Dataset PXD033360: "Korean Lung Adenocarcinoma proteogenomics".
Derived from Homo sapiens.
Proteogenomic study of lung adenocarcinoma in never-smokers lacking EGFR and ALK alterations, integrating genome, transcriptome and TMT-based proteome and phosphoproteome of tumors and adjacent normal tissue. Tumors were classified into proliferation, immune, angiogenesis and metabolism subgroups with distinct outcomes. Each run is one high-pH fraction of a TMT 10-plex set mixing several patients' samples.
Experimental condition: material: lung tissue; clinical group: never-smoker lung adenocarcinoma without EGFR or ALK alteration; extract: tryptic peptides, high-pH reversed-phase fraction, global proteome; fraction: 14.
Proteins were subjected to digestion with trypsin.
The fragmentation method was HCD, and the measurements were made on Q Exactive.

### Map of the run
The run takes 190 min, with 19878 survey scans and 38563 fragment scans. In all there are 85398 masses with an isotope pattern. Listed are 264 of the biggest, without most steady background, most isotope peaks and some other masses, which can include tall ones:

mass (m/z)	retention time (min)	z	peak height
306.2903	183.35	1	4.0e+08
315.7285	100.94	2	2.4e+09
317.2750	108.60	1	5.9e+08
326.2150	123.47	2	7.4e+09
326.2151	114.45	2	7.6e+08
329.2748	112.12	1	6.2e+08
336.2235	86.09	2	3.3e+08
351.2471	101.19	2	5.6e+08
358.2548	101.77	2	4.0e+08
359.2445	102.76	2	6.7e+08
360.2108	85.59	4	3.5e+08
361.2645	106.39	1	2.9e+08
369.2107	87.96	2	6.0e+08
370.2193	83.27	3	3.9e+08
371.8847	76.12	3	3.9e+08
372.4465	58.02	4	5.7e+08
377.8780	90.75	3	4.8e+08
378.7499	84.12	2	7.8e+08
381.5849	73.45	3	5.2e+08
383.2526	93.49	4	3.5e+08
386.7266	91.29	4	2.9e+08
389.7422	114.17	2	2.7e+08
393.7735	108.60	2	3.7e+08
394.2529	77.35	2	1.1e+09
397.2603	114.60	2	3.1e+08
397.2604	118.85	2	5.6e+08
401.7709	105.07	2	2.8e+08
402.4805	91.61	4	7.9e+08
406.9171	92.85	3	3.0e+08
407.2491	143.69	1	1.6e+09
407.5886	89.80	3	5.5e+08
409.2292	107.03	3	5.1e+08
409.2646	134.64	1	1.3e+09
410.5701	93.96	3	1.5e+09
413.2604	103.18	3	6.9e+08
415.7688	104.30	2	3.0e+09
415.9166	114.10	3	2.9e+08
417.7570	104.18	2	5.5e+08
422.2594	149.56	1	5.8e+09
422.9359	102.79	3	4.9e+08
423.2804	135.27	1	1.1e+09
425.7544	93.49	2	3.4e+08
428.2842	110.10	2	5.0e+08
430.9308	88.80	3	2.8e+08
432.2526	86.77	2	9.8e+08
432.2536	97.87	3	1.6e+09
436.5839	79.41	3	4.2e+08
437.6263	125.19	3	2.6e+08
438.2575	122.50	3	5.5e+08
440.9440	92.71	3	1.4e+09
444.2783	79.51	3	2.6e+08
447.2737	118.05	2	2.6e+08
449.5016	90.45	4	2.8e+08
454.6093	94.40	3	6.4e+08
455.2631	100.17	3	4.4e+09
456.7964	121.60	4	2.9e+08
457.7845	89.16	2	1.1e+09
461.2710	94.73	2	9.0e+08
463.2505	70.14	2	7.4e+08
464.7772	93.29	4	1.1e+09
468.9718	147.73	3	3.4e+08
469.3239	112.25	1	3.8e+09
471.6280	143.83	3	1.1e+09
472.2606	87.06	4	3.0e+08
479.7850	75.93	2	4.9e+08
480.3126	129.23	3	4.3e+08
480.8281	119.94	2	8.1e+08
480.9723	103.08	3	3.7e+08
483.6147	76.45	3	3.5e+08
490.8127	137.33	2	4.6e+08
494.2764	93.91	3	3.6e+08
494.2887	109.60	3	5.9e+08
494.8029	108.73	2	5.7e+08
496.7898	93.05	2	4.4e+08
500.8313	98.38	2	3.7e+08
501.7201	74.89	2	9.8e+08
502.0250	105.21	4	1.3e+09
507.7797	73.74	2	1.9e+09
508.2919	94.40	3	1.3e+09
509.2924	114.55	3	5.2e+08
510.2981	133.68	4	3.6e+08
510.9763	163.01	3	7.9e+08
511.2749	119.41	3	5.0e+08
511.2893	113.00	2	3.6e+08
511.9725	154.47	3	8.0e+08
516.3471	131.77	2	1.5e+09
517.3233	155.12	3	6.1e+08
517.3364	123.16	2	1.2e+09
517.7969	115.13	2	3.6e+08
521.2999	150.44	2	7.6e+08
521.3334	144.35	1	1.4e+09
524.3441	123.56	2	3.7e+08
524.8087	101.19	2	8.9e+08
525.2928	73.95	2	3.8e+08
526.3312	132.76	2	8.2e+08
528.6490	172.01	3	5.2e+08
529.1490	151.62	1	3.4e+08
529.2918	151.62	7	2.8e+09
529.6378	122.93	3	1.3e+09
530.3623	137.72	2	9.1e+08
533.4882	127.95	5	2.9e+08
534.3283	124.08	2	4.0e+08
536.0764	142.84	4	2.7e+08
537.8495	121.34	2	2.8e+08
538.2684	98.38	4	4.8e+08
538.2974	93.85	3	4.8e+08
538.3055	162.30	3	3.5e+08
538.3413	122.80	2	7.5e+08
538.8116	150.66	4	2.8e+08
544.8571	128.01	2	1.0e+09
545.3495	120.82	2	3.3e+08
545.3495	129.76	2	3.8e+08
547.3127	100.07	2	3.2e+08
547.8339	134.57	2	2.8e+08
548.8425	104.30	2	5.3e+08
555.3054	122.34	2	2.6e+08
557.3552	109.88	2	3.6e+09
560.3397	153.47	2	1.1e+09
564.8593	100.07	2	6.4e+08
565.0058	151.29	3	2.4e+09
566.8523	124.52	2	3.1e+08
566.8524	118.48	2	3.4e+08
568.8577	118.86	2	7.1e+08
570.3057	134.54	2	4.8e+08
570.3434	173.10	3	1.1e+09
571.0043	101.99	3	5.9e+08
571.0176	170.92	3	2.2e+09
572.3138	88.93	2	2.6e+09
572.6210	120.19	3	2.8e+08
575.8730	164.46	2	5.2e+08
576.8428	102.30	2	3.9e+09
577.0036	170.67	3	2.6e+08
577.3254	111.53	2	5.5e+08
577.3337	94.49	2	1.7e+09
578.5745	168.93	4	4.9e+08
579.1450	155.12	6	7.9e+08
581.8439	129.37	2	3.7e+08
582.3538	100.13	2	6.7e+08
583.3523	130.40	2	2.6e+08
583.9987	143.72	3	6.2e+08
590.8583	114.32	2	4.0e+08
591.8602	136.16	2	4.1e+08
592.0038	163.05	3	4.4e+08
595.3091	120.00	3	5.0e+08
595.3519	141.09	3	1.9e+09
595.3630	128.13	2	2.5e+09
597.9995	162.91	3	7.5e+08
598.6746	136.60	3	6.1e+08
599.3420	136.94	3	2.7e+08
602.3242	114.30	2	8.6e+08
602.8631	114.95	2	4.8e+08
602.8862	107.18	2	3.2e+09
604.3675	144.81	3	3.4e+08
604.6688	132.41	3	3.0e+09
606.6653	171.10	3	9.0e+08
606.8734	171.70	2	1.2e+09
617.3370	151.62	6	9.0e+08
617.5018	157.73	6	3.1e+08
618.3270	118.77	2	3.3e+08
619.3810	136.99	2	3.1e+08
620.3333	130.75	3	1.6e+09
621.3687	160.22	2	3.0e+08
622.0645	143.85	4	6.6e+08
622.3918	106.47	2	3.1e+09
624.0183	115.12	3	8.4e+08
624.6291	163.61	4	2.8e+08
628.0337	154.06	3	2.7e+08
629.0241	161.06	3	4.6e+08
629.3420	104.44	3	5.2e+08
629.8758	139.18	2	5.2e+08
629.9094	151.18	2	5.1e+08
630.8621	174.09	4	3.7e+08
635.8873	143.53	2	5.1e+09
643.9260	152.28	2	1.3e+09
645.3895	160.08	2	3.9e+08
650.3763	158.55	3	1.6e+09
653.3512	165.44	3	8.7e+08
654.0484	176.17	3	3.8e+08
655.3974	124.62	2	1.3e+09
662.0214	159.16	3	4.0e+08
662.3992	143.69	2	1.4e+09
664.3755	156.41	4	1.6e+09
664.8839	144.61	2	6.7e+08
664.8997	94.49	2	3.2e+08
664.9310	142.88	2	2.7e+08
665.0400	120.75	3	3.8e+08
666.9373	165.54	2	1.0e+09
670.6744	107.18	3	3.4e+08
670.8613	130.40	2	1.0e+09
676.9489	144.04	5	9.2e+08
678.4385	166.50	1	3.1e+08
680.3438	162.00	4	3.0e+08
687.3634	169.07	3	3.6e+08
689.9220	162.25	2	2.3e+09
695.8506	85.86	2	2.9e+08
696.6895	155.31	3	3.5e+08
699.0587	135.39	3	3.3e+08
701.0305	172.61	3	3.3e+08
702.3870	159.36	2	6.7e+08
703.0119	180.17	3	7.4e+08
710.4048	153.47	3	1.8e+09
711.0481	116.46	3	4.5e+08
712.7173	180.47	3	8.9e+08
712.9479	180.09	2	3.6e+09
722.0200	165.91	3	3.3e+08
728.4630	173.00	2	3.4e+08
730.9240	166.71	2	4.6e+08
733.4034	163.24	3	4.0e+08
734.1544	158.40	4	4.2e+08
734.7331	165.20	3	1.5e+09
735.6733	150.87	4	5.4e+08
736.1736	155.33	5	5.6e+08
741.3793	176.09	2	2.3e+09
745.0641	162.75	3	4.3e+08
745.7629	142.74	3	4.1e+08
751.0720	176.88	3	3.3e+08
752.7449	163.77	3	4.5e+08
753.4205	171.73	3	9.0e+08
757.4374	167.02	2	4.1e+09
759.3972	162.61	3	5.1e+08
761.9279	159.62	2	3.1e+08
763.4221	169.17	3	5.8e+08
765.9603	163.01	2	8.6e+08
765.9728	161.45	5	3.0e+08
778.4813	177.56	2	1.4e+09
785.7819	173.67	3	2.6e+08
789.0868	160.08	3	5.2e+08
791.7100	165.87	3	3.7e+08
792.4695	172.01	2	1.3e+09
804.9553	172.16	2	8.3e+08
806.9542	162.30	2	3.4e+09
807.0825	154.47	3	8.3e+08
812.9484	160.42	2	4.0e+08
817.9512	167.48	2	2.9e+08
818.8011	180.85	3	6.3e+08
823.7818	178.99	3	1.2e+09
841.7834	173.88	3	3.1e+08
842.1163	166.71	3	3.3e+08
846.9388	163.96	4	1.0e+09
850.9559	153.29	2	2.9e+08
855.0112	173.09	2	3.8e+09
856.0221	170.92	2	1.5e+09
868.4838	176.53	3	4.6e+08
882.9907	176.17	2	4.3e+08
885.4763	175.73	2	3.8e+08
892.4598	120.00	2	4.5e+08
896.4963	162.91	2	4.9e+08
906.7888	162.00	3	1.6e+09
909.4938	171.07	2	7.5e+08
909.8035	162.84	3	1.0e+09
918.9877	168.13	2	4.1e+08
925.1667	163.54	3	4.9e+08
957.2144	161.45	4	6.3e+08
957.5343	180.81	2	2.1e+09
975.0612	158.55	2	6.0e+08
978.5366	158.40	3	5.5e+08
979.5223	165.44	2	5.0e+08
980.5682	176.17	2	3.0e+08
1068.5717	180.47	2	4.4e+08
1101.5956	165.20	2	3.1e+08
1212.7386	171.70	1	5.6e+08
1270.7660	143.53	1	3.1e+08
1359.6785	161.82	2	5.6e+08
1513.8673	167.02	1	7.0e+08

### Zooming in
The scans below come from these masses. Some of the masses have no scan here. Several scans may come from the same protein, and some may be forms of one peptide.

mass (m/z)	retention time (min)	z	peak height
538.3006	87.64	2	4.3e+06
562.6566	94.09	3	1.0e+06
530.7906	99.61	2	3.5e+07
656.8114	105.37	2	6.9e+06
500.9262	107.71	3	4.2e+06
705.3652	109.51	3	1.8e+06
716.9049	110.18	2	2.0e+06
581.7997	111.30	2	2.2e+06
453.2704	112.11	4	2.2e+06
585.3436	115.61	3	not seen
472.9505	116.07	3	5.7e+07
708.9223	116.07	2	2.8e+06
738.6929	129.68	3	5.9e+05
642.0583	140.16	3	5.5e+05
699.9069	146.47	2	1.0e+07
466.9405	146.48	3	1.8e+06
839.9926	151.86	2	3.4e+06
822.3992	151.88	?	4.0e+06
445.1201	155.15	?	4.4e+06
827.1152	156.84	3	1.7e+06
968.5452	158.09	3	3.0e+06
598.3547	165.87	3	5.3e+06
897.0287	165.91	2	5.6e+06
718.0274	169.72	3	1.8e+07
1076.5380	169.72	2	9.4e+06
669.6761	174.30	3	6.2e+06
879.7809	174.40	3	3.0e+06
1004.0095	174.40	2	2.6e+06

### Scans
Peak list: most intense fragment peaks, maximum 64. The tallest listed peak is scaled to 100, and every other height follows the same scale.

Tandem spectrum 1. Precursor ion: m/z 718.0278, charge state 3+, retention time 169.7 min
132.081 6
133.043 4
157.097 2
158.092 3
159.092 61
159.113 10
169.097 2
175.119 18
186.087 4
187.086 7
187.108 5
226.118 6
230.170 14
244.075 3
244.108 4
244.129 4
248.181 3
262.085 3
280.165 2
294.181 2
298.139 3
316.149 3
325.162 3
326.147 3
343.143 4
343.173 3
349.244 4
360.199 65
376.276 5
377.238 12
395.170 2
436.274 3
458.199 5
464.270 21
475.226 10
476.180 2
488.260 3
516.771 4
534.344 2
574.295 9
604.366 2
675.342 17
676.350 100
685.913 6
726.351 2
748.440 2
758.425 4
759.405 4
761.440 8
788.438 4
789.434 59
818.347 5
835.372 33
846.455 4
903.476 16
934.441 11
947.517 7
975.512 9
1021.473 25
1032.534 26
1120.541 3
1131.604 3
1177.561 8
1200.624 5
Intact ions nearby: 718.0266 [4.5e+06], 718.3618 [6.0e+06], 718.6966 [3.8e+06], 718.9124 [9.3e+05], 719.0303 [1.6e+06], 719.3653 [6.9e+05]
Peak annotations: imm C(cam) at 133.043, GV internal at 157.097, y1-NH3 at 158.092, imm W at 159.092, VS-CO internal at 159.113, VS-H2O internal at 169.097, y1 at 175.119, GQ internal at 186.087, VS internal at 187.108, GVS-H2O internal at 226.118, cleaved tag at 230.170, C[+57.0215]T-H2O internal at 244.075, WG internal at 244.108, GVS internal at 244.129, C[+57.0215]T internal at 262.085, TVD-H2O internal at 298.139, TVD internal at 316.149, y3-NH3 at 343.173, a1 at 349.244, y3 at 360.199, b1 at 377.238, a2 at 436.274, y4-NH3 at 458.199, b2 at 464.270, y4 at 475.226, C[+57.0215]TVD internal at 476.180, y5 at 574.295, y6 at 675.342, b4 at 676.350, a5 at 761.440, b5 at 789.434, y7-NH3 at 818.347, y7 at 835.372, y8 at 934.441, a6 at 947.517, b6 at 975.512, y9 at 1021.473, b7 at 1032.534, y10 at 1120.541, b8 at 1131.604, y11 at 1177.561, b9-H2O at 1200.624
Possible identities:
#1 [+229.1629]-FSPDLWGVSVC[+57.0215]TVDGQR - very strong
Source protein: Glutaminase kidney isoform, mitochondrial (GLS, O94925)

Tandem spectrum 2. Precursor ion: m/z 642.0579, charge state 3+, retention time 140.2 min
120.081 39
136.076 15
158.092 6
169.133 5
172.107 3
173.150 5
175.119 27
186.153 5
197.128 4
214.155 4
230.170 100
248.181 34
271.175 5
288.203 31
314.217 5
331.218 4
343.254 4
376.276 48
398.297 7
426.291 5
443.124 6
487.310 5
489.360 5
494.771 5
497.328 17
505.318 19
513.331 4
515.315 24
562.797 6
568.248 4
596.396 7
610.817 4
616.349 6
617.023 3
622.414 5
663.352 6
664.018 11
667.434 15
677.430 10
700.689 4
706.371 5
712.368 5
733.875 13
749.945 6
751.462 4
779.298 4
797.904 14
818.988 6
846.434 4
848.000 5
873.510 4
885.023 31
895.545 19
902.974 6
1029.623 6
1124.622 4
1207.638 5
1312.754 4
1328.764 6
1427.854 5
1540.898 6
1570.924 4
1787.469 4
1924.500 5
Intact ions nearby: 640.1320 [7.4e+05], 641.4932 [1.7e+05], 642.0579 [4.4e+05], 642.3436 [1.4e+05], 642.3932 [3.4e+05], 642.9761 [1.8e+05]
Peak annotations: -
Possible identities: unknown

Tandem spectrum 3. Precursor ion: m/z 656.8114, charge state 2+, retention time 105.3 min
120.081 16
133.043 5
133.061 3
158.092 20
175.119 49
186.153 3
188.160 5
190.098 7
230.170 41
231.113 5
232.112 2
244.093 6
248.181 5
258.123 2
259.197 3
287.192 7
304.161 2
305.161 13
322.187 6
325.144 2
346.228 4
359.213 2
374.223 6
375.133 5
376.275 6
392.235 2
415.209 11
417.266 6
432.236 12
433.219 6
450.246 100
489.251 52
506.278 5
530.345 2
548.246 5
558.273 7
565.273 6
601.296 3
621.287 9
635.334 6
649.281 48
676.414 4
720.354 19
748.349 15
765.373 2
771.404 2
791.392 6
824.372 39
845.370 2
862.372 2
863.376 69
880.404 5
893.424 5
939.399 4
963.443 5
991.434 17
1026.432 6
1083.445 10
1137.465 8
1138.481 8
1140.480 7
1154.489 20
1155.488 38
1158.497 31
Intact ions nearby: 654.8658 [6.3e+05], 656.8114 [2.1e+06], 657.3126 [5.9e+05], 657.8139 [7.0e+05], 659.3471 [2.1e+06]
Peak annotations: imm F at 120.081, imm C(cam) at 133.043, y1-NH3 at 158.092, y1 at 175.119, cleaved tag at 230.170, DQ internal at 244.093, a1 at 259.197, b1 at 287.192, y2-NH3 at 305.161, y2 at 322.187, a2 at 346.228, b2 at 374.223, DC[+57.0215]V internal at 375.133, y3-H2O at 432.236, y3-NH3 at 433.219, y3 at 450.246, b3 at 489.251, y4-NH3 at 548.246, y4 at 565.273, a4 at 621.287, b4 at 649.281, a5 at 720.354, b5 at 748.349, y6 at 824.372, b6-H2O at 845.370, b6 at 863.376, y7 at 939.399, a7 at 963.443, b7 at 991.434, y8 at 1026.432
Possible identities:
#1 [+229.1629]-GSDC[+57.0215]VDQFR - very strong
Source protein: Mitochondrial intermembrane space import and assembly protein 40 (CHCHD4, Q8N4Q1)

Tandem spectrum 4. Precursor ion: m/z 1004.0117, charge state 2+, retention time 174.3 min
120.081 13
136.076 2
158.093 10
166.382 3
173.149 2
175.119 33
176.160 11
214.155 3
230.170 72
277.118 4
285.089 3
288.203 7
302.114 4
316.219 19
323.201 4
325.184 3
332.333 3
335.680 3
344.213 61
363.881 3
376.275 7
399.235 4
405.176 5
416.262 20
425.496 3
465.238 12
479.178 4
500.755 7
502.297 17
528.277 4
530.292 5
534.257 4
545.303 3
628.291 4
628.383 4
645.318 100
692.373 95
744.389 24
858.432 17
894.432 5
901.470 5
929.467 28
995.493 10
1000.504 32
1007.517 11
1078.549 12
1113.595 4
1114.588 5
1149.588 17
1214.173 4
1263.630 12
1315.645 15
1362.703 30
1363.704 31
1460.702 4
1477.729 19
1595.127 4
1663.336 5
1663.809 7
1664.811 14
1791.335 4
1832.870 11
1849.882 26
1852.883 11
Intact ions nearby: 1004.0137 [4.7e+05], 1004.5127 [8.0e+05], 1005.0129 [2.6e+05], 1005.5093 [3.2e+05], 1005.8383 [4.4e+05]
Peak annotations: imm F at 120.081, y1-NH3 at 158.093, y1 at 175.119, cleaved tag at 230.170, FE internal at 277.118, y2 at 288.203, WD internal at 302.114, a1 at 316.219, b1 at 344.213, y3-NH3 at 399.235, FEQ internal at 405.176, y3 at 416.262, SDFE internal at 479.178, a2 at 502.297, y4-NH3 at 528.277, b2 at 530.292, y4 at 545.303, b3-NH3 at 628.291, b3 at 645.318, y5 at 692.373, b4 at 744.389, b5 at 858.432, y7 at 894.432, a6 at 901.470, b6 at 929.467, p-NH3 2+ at 995.493, b7 at 1000.504, y8 at 1007.517, y9 at 1078.549, b8 at 1113.595, y10 at 1149.588, y11 at 1263.630, b10 at 1315.645, y12 at 1362.703, y12 M+1 at 1363.704, y13-NH3 at 1460.702, y13 at 1477.729, y14 at 1663.809
Possible identities:
#1 [+229.1629]-NWDVNAALSDFEQLR - very strong
Source protein: OTU domain-containing protein 7B (OTUD7B, Q6GQQ9)

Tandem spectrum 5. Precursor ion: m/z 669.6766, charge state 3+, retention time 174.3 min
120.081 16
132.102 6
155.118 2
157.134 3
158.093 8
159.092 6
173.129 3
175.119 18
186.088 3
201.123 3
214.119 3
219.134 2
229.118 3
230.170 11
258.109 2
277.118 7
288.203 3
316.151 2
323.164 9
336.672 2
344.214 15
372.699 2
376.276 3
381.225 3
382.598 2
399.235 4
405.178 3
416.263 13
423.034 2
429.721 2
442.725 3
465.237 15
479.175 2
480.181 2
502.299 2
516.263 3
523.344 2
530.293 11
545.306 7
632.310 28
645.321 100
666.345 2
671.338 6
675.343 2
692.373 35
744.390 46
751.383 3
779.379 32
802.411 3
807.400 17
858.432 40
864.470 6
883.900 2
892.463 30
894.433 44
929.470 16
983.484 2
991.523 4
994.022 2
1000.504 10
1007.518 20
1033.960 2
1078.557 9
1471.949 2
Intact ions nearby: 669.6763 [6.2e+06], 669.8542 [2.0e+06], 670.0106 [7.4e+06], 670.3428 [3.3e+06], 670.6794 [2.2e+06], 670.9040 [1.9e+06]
Same neutral mass as scan 4, in a different charge state and at about the same time. The peaks in common include that scan's y1, y2, y3, y4, y5, y7, y8 and y9.
Peak annotations: imm F at 120.081, y1-NH3 at 158.093, imm W at 159.092, LS-CO internal at 173.129, y1 at 175.119, NA internal at 186.088, LS internal at 201.123, VN internal at 214.119, cleaved tag at 230.170, EQ internal at 258.109, FE internal at 277.118, y2 at 288.203, LSD internal at 316.151, b1 at 344.214, y3-NH3 at 399.235, FEQ internal at 405.178, y3 at 416.263, SDFE internal at 479.175, a2 at 502.299, b2 at 530.293, y4 at 545.306, b3 at 645.321, y5-NH3 at 675.343, y5 at 692.373, b4 at 744.390, y6 at 807.400, b5 at 858.432, y7 at 894.433, b6 at 929.470, b7-NH3 at 983.484, b7 at 1000.504, y8 at 1007.518, y9 at 1078.557
Possible identities:
#1 [+229.1629]-NWDVNAALSDFEQLR - very strong
Source protein: OTU domain-containing protein 7B (OTUD7B, Q6GQQ9)

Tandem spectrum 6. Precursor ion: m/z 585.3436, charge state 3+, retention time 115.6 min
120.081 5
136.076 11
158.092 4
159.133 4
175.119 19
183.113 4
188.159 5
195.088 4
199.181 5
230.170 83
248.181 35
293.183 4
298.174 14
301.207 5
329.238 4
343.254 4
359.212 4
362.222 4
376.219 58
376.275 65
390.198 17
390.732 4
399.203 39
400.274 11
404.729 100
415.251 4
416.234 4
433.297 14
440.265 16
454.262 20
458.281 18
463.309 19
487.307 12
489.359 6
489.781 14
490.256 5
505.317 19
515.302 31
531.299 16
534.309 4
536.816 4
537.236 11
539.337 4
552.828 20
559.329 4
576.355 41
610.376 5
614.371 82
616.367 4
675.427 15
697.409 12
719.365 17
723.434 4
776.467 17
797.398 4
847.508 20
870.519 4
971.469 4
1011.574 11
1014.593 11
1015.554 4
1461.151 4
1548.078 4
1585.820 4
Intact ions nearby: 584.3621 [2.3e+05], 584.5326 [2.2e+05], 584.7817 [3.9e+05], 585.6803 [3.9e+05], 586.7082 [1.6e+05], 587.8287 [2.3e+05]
Peak annotations: HG internal at 195.088, cleaved tag at 230.170, b1 at 359.212, b5 2+ at 376.219, y1 at 376.275, b6 2+ at 404.729, y6-H2O 2+ at 415.251, b2 at 416.234, b7 2+ at 454.262, a3 at 487.307, b8 2+ at 489.781, y2 at 505.317, b3 at 515.302, b9-H2O 2+ at 531.299, y3-NH3 at 559.329, y3 at 576.355, b4 at 614.371, y4 at 675.427, y5 at 776.467, y6 at 847.508
Possible identities:
#1 [+229.1629]-EGVVHGVATVAEK[+229.1629] - very strong
Source protein: Alpha-synuclein (SNCA, P37840)

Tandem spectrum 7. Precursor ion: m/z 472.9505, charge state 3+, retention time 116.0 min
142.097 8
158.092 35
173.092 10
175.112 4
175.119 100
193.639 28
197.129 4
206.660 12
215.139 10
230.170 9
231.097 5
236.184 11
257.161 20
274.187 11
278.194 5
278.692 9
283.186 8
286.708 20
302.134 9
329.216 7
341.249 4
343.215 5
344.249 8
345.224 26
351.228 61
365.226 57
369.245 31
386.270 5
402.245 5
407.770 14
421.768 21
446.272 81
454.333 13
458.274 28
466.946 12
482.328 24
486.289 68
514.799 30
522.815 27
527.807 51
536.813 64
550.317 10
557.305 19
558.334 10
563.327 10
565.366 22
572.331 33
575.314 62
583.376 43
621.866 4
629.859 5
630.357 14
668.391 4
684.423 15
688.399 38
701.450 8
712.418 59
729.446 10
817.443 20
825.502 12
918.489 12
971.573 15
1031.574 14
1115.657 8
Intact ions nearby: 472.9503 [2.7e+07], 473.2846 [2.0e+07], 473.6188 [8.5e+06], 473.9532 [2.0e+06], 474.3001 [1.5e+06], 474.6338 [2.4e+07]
Peak annotations: y1-NH3 at 158.092, TA internal at 173.092, y1 at 175.119, b1 2+ at 193.639, LT-H2O internal at 197.129, LT internal at 215.139, cleaved tag at 230.170, TE internal at 231.097, y2-NH3 at 257.161, y2 at 274.187, ETA internal at 302.134, y3 at 345.224, b4 2+ at 365.226, b1 at 386.270, b5 2+ at 421.768, y4 at 446.272, p-H2O 3+ at 466.946, b2-NH3 at 482.328, b6 2+ at 486.289, b7-H2O 2+ at 527.807, b7 2+ at 536.813, y5-H2O at 557.305, b8-H2O 2+ at 563.327, b8 2+ at 572.331, y5 at 575.314, b3-NH3 at 583.376, b9 2+ at 621.866, y6 at 688.399, a4 at 701.450, b4-NH3 at 712.418, b4 at 729.446, y7 at 817.443, b5-NH3 at 825.502, y8 at 918.489, b6 at 971.573, y9 at 1031.574
Possible identities:
#1 [+229.1629]-RLTELETAVR - very strong
Source protein: Dynactin subunit 2 (DCTN2, Q13561)

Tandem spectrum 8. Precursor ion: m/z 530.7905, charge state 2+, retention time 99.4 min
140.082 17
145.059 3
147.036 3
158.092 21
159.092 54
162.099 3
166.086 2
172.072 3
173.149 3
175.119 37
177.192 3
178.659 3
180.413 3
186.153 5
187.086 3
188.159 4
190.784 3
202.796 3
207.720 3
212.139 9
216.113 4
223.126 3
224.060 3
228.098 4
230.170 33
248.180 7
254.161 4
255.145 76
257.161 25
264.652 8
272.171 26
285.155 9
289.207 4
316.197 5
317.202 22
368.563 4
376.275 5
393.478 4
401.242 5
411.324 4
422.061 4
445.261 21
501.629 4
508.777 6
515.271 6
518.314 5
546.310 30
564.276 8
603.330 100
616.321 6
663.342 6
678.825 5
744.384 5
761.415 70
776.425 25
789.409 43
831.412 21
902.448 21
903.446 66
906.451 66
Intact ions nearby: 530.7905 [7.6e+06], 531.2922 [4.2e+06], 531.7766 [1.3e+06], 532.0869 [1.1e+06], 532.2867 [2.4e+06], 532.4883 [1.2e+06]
Peak annotations: y1-NH3 at 158.092, imm W at 159.092, y1 at 175.119, cleaved tag at 230.170, y2-H2O at 254.161, y2-NH3 at 255.145, y2 at 272.171, a1 at 289.207, b1 at 317.202, b2 at 445.261, y4 at 515.271, a3 at 518.314, b3 at 546.310, b4 at 603.330, y5 at 616.321, y6 at 744.384, a5 at 761.415, b5 at 789.409
Possible identities:
#1 [+229.1629]-SQTGWPR - very strong
Source protein: Cleavage and polyadenylation specificity factor subunit 5 (NUDT21, O43809)

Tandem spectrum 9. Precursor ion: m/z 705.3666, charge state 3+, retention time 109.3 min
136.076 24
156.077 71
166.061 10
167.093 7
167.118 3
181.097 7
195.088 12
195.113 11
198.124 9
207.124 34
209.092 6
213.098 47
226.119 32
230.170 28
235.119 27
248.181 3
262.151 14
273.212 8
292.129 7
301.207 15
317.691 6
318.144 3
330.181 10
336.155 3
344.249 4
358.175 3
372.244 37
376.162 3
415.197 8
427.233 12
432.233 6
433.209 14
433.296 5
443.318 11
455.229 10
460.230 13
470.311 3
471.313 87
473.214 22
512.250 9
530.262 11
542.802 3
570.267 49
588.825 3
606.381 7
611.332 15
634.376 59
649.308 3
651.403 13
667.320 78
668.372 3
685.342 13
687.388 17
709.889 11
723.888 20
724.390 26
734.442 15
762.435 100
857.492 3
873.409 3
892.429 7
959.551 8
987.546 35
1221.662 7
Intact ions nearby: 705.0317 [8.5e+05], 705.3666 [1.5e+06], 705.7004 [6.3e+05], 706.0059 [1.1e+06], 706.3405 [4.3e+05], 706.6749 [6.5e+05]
Peak annotations: -
Possible identities: unassigned

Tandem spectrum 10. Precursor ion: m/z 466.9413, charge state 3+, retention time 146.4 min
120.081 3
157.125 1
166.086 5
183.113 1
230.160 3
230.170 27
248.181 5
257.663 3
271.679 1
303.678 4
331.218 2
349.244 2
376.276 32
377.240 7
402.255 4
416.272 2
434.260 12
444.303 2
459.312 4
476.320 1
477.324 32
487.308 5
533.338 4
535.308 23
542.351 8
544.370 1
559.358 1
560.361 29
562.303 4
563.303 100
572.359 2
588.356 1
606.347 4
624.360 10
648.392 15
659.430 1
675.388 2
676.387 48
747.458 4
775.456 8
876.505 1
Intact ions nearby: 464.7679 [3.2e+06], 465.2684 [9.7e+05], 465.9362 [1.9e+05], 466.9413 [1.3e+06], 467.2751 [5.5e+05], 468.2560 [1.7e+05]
Peak annotations: imm F at 120.081, y2-H2O 2+ at 230.160, cleaved tag at 230.170, y3-H2O 2+ at 303.678, a1 at 349.244, y1 at 376.276, b1 at 377.240, b2 at 434.260, y2-H2O at 459.312, y2 at 477.324, a3 at 535.308, y3-CH4SO at 560.361, b3 at 563.303, y3-H2O at 606.347, y3 at 624.360, a4 at 648.392, y4-CH4SO at 659.430, b4 at 676.387, a5 at 747.458, b5 at 775.456
Possible identities:
#1 [+229.1629]-FGELVM[+15.9949]TK[+229.1629] - very strong
Source protein: Trifunctional enzyme subunit alpha, mitochondrial (HADHA, P40939)

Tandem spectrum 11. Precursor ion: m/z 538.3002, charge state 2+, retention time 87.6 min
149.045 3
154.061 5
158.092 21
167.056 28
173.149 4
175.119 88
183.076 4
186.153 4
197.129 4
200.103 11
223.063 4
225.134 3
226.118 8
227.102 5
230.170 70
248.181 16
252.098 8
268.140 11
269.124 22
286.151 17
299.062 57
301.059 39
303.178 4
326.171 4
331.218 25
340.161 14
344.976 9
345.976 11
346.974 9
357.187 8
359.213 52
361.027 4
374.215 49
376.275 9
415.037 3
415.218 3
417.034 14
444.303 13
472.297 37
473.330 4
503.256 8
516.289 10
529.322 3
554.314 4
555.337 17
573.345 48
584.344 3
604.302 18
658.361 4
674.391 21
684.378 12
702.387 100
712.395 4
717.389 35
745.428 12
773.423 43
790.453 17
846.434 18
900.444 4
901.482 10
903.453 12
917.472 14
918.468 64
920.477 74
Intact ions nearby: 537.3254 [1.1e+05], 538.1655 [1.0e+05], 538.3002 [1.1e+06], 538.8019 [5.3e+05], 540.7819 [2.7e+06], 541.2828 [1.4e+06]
Peak annotations: y1-NH3 at 158.092, y1 at 175.119, AQ internal at 200.103, cleaved tag at 230.170, y2-NH3 at 286.151, y2 at 303.178, a1 at 331.218, y3-NH3 at 357.187, b1 at 359.213, y3 at 374.215, LTEA internal at 415.218, a2 at 444.303, b2 at 472.297, y4 at 503.256, b3-H2O at 555.337, b3 at 573.345, y5 at 604.302, a4 at 674.391, b4-H2O at 684.378, b4 at 702.387, y6 at 717.389, a5 at 745.428, b5 at 773.423, b6 at 901.482
Possible identities:
#1 [+229.1629]-ELTEAQR - very strong
Source protein: Retinoic acid receptor responder protein 2 (RARRES2, Q99969)

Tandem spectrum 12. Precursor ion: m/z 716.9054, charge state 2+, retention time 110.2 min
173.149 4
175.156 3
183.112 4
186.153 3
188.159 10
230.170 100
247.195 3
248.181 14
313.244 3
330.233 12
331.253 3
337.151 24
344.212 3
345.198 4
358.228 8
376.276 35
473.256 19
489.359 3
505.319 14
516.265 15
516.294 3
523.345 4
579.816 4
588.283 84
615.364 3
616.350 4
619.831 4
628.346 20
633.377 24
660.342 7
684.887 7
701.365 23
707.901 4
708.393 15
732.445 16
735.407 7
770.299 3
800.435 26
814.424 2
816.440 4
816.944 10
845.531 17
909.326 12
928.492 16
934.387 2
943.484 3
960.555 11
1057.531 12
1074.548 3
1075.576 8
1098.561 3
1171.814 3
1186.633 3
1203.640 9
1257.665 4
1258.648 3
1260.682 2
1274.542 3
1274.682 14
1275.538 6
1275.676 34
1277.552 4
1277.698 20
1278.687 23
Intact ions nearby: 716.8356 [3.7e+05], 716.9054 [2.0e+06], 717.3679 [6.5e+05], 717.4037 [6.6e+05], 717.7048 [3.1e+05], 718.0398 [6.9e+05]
Peak annotations: cleaved tag at 230.170, a1 at 330.233, b1 at 358.228, y1 at 376.276, b2 at 473.256, y2 at 505.319, b3 at 588.283, y3-H2O at 615.364, y3-NH3 at 616.350, y3 at 633.377, b4 at 701.365, p-H2O 2+ at 707.901, p-NH3 2+ at 708.393, y4 at 732.445, b5 at 800.435, y5 at 845.531, b6 at 928.492, y6 at 960.555, b7 at 1057.531, y7 at 1075.576
Possible identities:
#1 [+229.1629]-QDDIVQEK[+229.1629] - very strong
Source protein: OTU domain-containing protein 7B (OTUD7B, Q6GQQ9)

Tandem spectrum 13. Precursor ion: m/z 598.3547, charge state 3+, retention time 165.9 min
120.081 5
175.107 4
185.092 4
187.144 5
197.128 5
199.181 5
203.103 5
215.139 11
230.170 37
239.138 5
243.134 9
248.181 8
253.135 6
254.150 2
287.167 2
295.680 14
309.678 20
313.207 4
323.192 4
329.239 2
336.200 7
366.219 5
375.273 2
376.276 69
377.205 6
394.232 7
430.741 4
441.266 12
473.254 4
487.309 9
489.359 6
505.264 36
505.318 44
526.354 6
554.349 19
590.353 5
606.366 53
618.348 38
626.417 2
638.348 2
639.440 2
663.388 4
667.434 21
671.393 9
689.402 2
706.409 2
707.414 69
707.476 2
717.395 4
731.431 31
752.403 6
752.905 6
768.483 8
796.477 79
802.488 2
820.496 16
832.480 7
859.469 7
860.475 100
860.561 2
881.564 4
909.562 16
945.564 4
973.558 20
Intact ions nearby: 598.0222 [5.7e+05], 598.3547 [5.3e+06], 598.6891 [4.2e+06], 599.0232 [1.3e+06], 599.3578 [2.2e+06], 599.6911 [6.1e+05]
Peak annotations: TT-CO internal at 175.107, TT-H2O internal at 185.092, IT-CO internal at 187.144, IT-H2O internal at 197.128, TT internal at 203.103, IT internal at 215.139, cleaved tag at 230.170, LE internal at 243.134, y1 at 376.276, b1 at 377.205, b2-CH4SO at 441.266, y2-H2O at 487.309, b2 at 505.264, y2 at 505.318, b3-CH4SO at 554.349, a3 at 590.353, y3 at 606.366, b3 at 618.348, b4-CH4SO at 667.434, y4-H2O at 689.402, y4 at 707.414, b4 at 731.431, b5-CH4SO at 796.477, y5-H2O at 802.488, y5 at 820.496, a5 at 832.480, b5 at 860.475, b6-CH4SO at 909.562, a6 at 945.564, b6 at 973.558
Possible identities:
#1 [+229.1629]-M[+15.9949]QLLEIITTEK[+229.1629] - very strong
Source protein: Trifunctional enzyme subunit alpha, mitochondrial (HADHA, P40939)

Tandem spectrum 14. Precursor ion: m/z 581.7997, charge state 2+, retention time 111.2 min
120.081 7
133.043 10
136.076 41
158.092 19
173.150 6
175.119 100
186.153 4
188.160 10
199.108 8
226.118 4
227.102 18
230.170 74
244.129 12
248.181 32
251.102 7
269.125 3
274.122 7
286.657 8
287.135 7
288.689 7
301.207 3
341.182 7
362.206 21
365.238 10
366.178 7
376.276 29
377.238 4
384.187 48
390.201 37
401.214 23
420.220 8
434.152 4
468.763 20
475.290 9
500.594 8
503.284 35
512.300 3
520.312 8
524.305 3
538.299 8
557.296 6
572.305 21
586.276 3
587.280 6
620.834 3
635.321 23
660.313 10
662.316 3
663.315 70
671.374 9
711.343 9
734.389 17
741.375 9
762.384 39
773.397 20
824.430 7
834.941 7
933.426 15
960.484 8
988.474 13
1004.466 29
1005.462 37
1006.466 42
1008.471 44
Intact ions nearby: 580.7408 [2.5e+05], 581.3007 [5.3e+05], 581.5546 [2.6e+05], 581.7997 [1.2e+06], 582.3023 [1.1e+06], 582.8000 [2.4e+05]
Peak annotations: imm C(cam) at 133.043, y1-NH3 at 158.092, y1 at 175.119, PE-CO internal at 199.108, PE internal at 227.102, cleaved tag at 230.170, LC[+57.0215] internal at 274.122, y2-NH3 at 287.135, a1 at 362.206, y3-NH3 at 384.187, b1 at 390.201, y3 at 401.214, a2 at 475.290, b2 at 503.284, a3 at 635.321, y5 at 660.313, b3 at 663.315, a4 at 734.389, b4 at 762.384, y6 at 773.397, a6 at 960.484, b6 at 988.474
Possible identities:
#1 [+229.1629]-C[+57.0215]LC[+57.0215]VPER - strong
Source protein: Sharpin (SHARPIN, Q9H0F6)

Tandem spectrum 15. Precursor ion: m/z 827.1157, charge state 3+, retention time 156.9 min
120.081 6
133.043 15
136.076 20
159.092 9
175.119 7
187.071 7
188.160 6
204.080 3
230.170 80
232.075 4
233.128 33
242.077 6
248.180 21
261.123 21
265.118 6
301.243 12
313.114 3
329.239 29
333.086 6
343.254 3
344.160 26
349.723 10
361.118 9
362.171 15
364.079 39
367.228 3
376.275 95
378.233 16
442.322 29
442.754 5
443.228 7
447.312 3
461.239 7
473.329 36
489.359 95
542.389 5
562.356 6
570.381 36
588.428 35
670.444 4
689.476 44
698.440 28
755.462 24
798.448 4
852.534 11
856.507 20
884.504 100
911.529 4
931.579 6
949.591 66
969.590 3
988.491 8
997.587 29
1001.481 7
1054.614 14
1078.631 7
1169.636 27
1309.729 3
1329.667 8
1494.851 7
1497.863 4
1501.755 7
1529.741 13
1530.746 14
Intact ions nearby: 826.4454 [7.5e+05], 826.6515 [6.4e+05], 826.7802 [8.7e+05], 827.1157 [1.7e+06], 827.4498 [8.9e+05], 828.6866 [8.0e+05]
Peak annotations: imm C(cam) at 133.043, imm Y at 136.076, GE internal at 187.071, C[+57.0215]A-CO internal at 204.080, cleaved tag at 230.170, C[+57.0215]A internal at 232.075, PY-CO internal at 233.128, PY internal at 261.123, YT internal at 265.118, a1 at 301.243, b1 at 329.239, GDC[+57.0215] internal at 333.086, PYT-H2O internal at 344.160, C[+57.0215]AE internal at 361.118, PYT internal at 362.171, y1 at 376.275, b2 at 442.322, PYTV internal at 461.239, y2 at 489.359, a3 at 542.389, b3 at 570.381, y3 at 588.428, a4 at 670.444, y4 at 689.476, b4 at 698.440, b5 at 755.462, y5 at 852.534, a6 at 856.507, b6 at 884.504, y6-H2O at 931.579, y6 at 949.591, a7 at 969.590, b7 at 997.587, b8 at 1054.614, y7 at 1078.631, b9 at 1169.636, b10 at 1329.667, a12 at 1501.755, b12 at 1529.741, b12 M+1 at 1530.746
Possible identities:
#1 [+229.1629]-VLQQGEIGDC[+57.0215]AEPYTVIK[+229.1629] via the M+1 peak - very strong
Source protein: Dedicator of cytokinesis protein 8 (DOCK8, Q8NF50)

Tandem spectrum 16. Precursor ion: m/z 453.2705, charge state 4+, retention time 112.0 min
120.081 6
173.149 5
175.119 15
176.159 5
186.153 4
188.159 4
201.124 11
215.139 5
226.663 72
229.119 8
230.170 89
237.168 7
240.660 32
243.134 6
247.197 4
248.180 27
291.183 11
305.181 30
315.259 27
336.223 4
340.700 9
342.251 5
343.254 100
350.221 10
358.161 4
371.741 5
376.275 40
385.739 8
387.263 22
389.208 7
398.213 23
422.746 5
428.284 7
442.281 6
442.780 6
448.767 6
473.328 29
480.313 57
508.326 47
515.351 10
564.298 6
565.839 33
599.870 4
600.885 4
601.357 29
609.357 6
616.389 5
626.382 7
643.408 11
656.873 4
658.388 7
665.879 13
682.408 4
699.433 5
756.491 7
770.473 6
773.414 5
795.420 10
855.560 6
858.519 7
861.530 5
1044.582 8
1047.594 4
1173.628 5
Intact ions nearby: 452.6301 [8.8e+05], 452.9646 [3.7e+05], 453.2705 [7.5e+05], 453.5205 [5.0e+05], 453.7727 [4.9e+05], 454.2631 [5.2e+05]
Peak annotations: DL-CO internal at 201.124, LE-CO internal at 215.139, DL internal at 229.119, cleaved tag at 230.170, b2 2+ at 240.660, LE internal at 243.134, b3 2+ at 305.181, a1 at 315.259, b4 2+ at 340.700, b1 at 343.254, DLE internal at 358.161, y1 at 376.275, y4 2+ at 387.263, b5-H2O 2+ at 389.208, b5 2+ at 398.213, y5-H2O 2+ at 442.780, p-H2O 4+ at 448.767, b2 at 480.313, y6 2+ at 508.326, y2-NH3 at 515.351, y7 2+ at 565.839, y8 2+ at 601.357, b3 at 609.357, y3-NH3 at 643.408, y9-H2O 2+ at 656.873, y9 2+ at 665.879, y4-NH3 at 756.491, b5 at 795.420
Possible identities:
#1 [+229.1629]-LHEADLELQRK[+229.1629] - very strong
Source protein: Protein Hook homolog 2 (HOOK2, Q96ED9)

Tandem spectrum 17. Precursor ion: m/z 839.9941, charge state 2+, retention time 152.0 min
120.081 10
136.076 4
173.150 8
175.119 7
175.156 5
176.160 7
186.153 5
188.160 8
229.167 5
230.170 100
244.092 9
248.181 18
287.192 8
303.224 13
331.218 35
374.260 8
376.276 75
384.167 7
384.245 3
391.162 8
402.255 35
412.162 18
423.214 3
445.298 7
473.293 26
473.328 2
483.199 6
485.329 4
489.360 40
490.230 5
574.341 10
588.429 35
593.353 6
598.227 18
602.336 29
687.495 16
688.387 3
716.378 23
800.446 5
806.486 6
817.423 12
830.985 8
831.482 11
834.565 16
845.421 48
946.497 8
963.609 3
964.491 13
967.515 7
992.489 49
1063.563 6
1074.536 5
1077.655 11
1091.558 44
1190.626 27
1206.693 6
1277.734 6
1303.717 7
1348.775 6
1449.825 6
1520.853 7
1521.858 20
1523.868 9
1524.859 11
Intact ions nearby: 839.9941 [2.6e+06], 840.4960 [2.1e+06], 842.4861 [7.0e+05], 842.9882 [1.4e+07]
Peak annotations: imm F at 120.081, cleaved tag at 230.170, EN internal at 244.092, a1 at 303.224, b1 at 331.218, a2 at 374.260, y1 at 376.276, b2-H2O at 384.245, NEF internal at 391.162, b2 at 402.255, a3 at 445.298, b3 at 473.293, y2 at 489.360, NEFV internal at 490.230, a4 at 574.341, y3 at 588.429, b4 at 602.336, y4 at 687.495, a5 at 688.387, b5 at 716.378, a6 at 817.423, p-H2O 2+ at 830.985, p-NH3 2+ at 831.482, y5 at 834.565, b6 at 845.421, y6 at 963.609, a7 at 964.491, b7 at 992.489, a8 at 1063.563, b8-NH3 at 1074.536, y7 at 1077.655, b8 at 1091.558, b9 at 1190.626, y8 at 1206.693, y9 at 1277.734, b10 at 1303.717, y10 at 1348.775
Possible identities:
#1 [+229.1629]-TAAENEFVVLK[+229.1629] - very strong
Source protein: Keratin, type II cytoskeletal 7 (KRT7, P08729) (or a close relative)

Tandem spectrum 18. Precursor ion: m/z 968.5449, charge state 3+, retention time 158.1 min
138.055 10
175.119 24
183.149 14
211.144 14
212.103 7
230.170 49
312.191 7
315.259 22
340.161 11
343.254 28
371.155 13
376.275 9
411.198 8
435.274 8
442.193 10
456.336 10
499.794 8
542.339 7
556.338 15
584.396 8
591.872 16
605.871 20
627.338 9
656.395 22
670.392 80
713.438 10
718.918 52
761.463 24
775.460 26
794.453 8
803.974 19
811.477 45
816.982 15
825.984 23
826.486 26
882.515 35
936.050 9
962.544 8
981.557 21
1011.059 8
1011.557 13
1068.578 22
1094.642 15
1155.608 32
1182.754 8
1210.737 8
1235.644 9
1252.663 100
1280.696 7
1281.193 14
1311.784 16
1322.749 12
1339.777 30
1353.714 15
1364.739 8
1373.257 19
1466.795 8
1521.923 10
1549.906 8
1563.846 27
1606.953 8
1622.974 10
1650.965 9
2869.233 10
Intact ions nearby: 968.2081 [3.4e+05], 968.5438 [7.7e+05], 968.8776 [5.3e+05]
Peak annotations: y1 at 175.119, PL-CO internal at 183.149, PL internal at 211.144, PN internal at 212.103, cleaved tag at 230.170, PLT internal at 312.191, a1 at 315.259, PNQ internal at 340.161, b1 at 343.254, PSGE internal at 371.155, APNQ internal at 411.198, b5 2+ at 435.274, PSGEA internal at 442.193, b2 at 456.336, b6 2+ at 499.794, b7 2+ at 556.338, b3 at 584.396, b8 2+ at 605.871, b9 2+ at 670.392, b4 at 713.438, b10 2+ at 718.918, b11 2+ at 775.460, y7-NH3 at 794.453, y7 at 811.477, b12-H2O 2+ at 816.982, b12 2+ at 825.984, b12 2+ M+1 at 826.486, y8 at 882.515, b6-NH3 at 981.557, b16 2+ at 1011.059, y9 at 1011.557, y10 at 1068.578, b7-NH3 at 1094.642, y11 at 1155.608, b8 at 1210.737, y12-NH3 at 1235.644, y12 at 1252.663, y23 2+ at 1280.696, y23 2+ M+1 at 1281.193, a9 at 1311.784, b9-NH3 at 1322.749, b9 at 1339.777, y13 at 1353.714, y14 at 1466.795, a11 at 1521.923, b11 at 1549.906, y15 at 1563.846, a12 at 1622.974, b12 at 1650.965
Possible identities:
#1 [+229.1629]-LLQERELVEPLTPSGEAPNQALLR via the M+1 peak - very strong
Source protein: Epidermal growth factor receptor (EGFR, P00533)

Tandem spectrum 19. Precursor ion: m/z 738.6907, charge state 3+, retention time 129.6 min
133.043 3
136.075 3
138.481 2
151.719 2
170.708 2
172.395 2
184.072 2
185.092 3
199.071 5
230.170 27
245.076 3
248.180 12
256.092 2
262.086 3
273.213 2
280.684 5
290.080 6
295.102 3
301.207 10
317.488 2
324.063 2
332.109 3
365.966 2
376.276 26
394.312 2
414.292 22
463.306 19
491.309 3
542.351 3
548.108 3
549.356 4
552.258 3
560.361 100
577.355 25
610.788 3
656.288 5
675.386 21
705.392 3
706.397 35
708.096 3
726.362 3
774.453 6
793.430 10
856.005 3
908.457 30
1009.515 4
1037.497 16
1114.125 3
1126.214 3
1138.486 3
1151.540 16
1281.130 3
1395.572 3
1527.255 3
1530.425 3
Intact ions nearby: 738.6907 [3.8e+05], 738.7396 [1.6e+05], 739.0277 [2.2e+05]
Peak annotations: imm C(cam) at 133.043, imm Y at 136.075, PS internal at 185.092, cleaved tag at 230.170, DE internal at 245.076, C[+57.0215]E-CO internal at 262.086, a1 at 273.213, y3 2+ at 280.684, C[+57.0215]E internal at 290.080, b1 at 301.207, ESD internal at 332.109, y1 at 376.276, b2 at 414.292, y2 at 463.306, y3-H2O at 542.351, a3 at 549.356, y3 at 560.361, b3 at 577.355, y4 at 675.386, b4 at 706.397, y5 at 774.453, b5 at 793.430, b6 at 908.457, b7 at 1037.497, b8 at 1151.540
Possible identities:
#1 [+229.1629]-ALYESDENC[+57.0215]EVDPSK[+229.1629] - very strong
Source protein: Ras GTPase-activating protein nGAP (RASAL2, Q9UJF2) (or a close relative)

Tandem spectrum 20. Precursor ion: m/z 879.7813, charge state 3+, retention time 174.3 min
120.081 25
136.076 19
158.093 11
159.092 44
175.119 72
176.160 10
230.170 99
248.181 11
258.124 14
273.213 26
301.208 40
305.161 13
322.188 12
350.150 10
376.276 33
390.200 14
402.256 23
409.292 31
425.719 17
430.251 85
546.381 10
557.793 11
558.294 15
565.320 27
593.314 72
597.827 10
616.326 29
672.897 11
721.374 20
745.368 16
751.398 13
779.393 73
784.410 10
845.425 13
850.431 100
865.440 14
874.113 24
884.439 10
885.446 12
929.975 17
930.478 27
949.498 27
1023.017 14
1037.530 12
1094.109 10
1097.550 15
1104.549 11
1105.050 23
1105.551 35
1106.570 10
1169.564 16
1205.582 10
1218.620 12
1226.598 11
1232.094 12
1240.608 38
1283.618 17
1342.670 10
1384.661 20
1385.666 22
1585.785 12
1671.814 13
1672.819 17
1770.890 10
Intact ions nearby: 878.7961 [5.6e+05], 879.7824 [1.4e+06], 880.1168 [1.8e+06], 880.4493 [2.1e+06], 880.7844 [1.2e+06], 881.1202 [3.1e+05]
Peak annotations: imm F at 120.081, imm Y at 136.076, y1-NH3 at 158.093, imm W at 159.092, y1 at 175.119, cleaved tag at 230.170, WA internal at 258.124, a1 at 273.213, b1 at 301.208, y2-NH3 at 305.161, y2 at 322.188, YW internal at 350.150, a2 at 402.256, b2 at 430.251, y8 2+ at 557.793, y8 2+ M+1 at 558.294, a3 at 565.320, b3 at 593.314, y4 at 616.326, y5 at 745.368, a4 at 751.398, b4 at 779.393, b5 at 850.431, p-NH3 3+ at 874.113, y6-NH3 at 884.439, y15-H2O 2+ at 885.446, y16 2+ at 929.975, y16 2+ M+1 at 930.478, b6 at 949.498, y17 2+ at 1023.017, y8-NH3 at 1097.550, y18 2+ at 1104.549, y18 2+ M+1 at 1105.050, b8-H2O at 1105.551, y9-NH3 at 1226.598, y10-NH3 at 1283.618, y11-NH3 at 1384.661, y11-NH3 M+1 at 1385.666, y14-NH3 at 1671.814, y14-NH3 M+1 at 1672.819, y15-NH3 at 1770.890
Possible identities:
#1 [+229.1629]-AEYWAVSSLTGENVREFFFR - very strong
Source protein: Ras-related protein Rab-34 (RAB34, Q9BZG1)

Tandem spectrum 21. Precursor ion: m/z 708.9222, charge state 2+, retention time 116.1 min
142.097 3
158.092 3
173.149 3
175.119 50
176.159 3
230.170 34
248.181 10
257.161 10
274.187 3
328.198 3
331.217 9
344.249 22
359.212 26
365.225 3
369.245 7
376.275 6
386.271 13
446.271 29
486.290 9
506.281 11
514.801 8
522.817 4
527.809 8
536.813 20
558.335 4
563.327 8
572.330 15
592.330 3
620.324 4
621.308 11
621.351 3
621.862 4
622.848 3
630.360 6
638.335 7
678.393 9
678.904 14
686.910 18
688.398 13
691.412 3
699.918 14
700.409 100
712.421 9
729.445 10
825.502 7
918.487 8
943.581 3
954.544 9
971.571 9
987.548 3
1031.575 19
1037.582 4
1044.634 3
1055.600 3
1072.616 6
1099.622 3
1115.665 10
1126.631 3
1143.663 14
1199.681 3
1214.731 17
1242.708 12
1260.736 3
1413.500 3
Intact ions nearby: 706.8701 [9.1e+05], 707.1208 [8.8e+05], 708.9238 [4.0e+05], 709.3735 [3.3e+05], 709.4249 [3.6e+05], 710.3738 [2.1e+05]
Same neutral mass as scan 7, at another charge and at about the same time. Recurring here: that scan's b8 2+, b9 2+, y1, y2, y4, y6, y8 and y9.
Peak annotations: y1-NH3 at 158.092, y1 at 175.119, cleaved tag at 230.170, y2-NH3 at 257.161, y2 at 274.187, y3-NH3 at 328.198, b1 at 386.271, y4 at 446.271, b6 2+ at 486.290, b7-H2O 2+ at 527.809, b7 2+ at 536.813, b8-H2O 2+ at 563.327, b8 2+ at 572.330, b9 2+ at 621.862, y6 at 688.398, p-H2O 2+ at 699.918, p-NH3 2+ at 700.409, b4-NH3 at 712.421, b4 at 729.445, b5-NH3 at 825.502, y8 at 918.487, a6 at 943.581, b6-NH3 at 954.544, b6 at 971.571, y9 at 1031.575, b7-NH3 at 1055.600, b7 at 1072.616, a8 at 1115.665, b8-NH3 at 1126.631, b8 at 1143.663
Possible identities:
#1 [+229.1629]-RLTELETAVR - very strong
Source protein: Dynactin subunit 2 (DCTN2, Q13561)

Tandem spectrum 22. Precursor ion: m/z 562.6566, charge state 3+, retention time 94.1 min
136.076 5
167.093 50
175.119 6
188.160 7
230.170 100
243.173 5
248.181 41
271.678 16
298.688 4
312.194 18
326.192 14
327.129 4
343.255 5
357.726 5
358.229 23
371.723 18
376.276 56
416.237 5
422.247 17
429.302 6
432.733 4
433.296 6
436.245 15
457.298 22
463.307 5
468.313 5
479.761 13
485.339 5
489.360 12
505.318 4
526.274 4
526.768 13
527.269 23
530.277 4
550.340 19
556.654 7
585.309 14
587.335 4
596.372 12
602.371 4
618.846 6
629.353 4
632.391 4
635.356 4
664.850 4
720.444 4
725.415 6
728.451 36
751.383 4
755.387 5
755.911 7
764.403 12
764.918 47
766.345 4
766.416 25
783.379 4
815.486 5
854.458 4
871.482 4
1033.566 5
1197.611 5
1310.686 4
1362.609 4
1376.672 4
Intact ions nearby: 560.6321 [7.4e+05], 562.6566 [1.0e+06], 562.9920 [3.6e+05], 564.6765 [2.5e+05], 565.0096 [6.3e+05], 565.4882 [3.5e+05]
Peak annotations: cleaved tag at 230.170, b2 2+ at 243.173, b3-NH3 2+ at 298.688, SE[-18.0106]Q internal at 327.129, b4 2+ at 371.723, y1 at 376.276, b5 2+ at 436.245, b2-NH3 at 468.313, b6 2+ at 479.761, b2 at 485.339, y2 at 489.360, b7-H2O 2+ at 526.274, b7-NH3 2+ at 526.768, p-H2O 3+ at 556.654, b3-NH3 at 596.372, b4-NH3 at 725.415, y4 at 728.451, y5 at 815.486, b5-NH3 at 854.458, b5 at 871.482, b8 at 1197.611, b9 at 1310.686
Possible identities:
#1 [+229.1629]-VRQEESE[-18.0106]QIK[+229.1629] - strong
Source protein: Keratin, type II cytoskeletal 7 (KRT7, P08729) (or a close relative)

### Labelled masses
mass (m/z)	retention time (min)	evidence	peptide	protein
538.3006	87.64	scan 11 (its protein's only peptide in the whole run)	[+229.1629]-ELTEAQR	RARRES2 (rests on one peptide)
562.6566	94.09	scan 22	[+229.1629]-VRQEESE[-18.0106]QIK[+229.1629]	KRT7 (or a close relative)
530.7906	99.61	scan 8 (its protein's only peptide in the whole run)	[+229.1629]-SQTGWPR	NUDT21 (rests on one peptide)
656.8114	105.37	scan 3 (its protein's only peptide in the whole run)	[+229.1629]-GSDC[+57.0215]VDQFR	CHCHD4 (rests on one peptide)
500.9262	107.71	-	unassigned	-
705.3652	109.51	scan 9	unassigned	-
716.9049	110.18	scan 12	[+229.1629]-QDDIVQEK[+229.1629]	OTUD7B
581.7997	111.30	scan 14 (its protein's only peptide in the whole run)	[+229.1629]-C[+57.0215]LC[+57.0215]VPER	SHARPIN (rests on one peptide)
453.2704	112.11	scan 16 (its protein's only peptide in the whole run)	[+229.1629]-LHEADLELQRK[+229.1629]	HOOK2 (rests on one peptide)
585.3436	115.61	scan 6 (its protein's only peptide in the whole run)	[+229.1629]-EGVVHGVATVAEK[+229.1629]	SNCA (rests on one peptide)
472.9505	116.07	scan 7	[+229.1629]-RLTELETAVR	DCTN2
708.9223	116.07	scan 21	[+229.1629]-RLTELETAVR	DCTN2
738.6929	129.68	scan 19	[+229.1629]-ALYESDENC[+57.0215]EVDPSK[+229.1629]	RASAL2 (or a close relative)
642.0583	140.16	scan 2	unassigned	-
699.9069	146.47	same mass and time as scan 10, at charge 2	[+229.1629]-FGELVM[+15.9949]TK[+229.1629]	HADHA
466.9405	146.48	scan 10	[+229.1629]-FGELVM[+15.9949]TK[+229.1629]	HADHA
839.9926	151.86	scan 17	[+229.1629]-TAAENEFVVLK[+229.1629]	KRT7 (or a close relative)
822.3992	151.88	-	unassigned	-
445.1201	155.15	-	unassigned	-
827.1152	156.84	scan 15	[+229.1629]-VLQQGEIGDC[+57.0215]AEPYTVIK[+229.1629] via the M+1 peak	DOCK8
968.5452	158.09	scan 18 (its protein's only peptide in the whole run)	[+229.1629]-LLQERELVEPLTPSGEAPNQALLR via the M+1 peak	EGFR (rests on one peptide)
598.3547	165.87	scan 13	[+229.1629]-M[+15.9949]QLLEIITTEK[+229.1629]	HADHA
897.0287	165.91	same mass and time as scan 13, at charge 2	[+229.1629]-M[+15.9949]QLLEIITTEK[+229.1629]	HADHA
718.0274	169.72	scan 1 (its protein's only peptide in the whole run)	[+229.1629]-FSPDLWGVSVC[+57.0215]TVDGQR	GLS (rests on one peptide)
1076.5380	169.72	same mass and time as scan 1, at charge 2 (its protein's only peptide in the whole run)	[+229.1629]-FSPDLWGVSVC[+57.0215]TVDGQR	GLS (rests on one peptide)
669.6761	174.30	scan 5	[+229.1629]-NWDVNAALSDFEQLR	OTUD7B
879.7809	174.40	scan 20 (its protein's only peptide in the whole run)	[+229.1629]-AEYWAVSSLTGENVREFFFR	RAB34 (rests on one peptide)
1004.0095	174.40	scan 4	[+229.1629]-NWDVNAALSDFEQLR	OTUD7B

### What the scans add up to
- Scans 4, 5 and 12: 2 peptides of OTU domain-containing protein 7B (OTUD7B, Q6GQQ9). These scans cover residues 31-45 and 86-93 of its 843 residues.
- Scans 10 and 13: 2 peptides of Trifunctional enzyme subunit alpha, mitochondrial (HADHA, P40939). These scans cover residues 327-334 and 506-516 of its 763 residues.
- Scans 17 and 22: 2 peptides of Keratin, type II cytoskeletal 7 (KRT7, P08729). These scans cover residues 87-96 and 188-198 of its 469 residues. 1 of the peptides could also come from a close relative.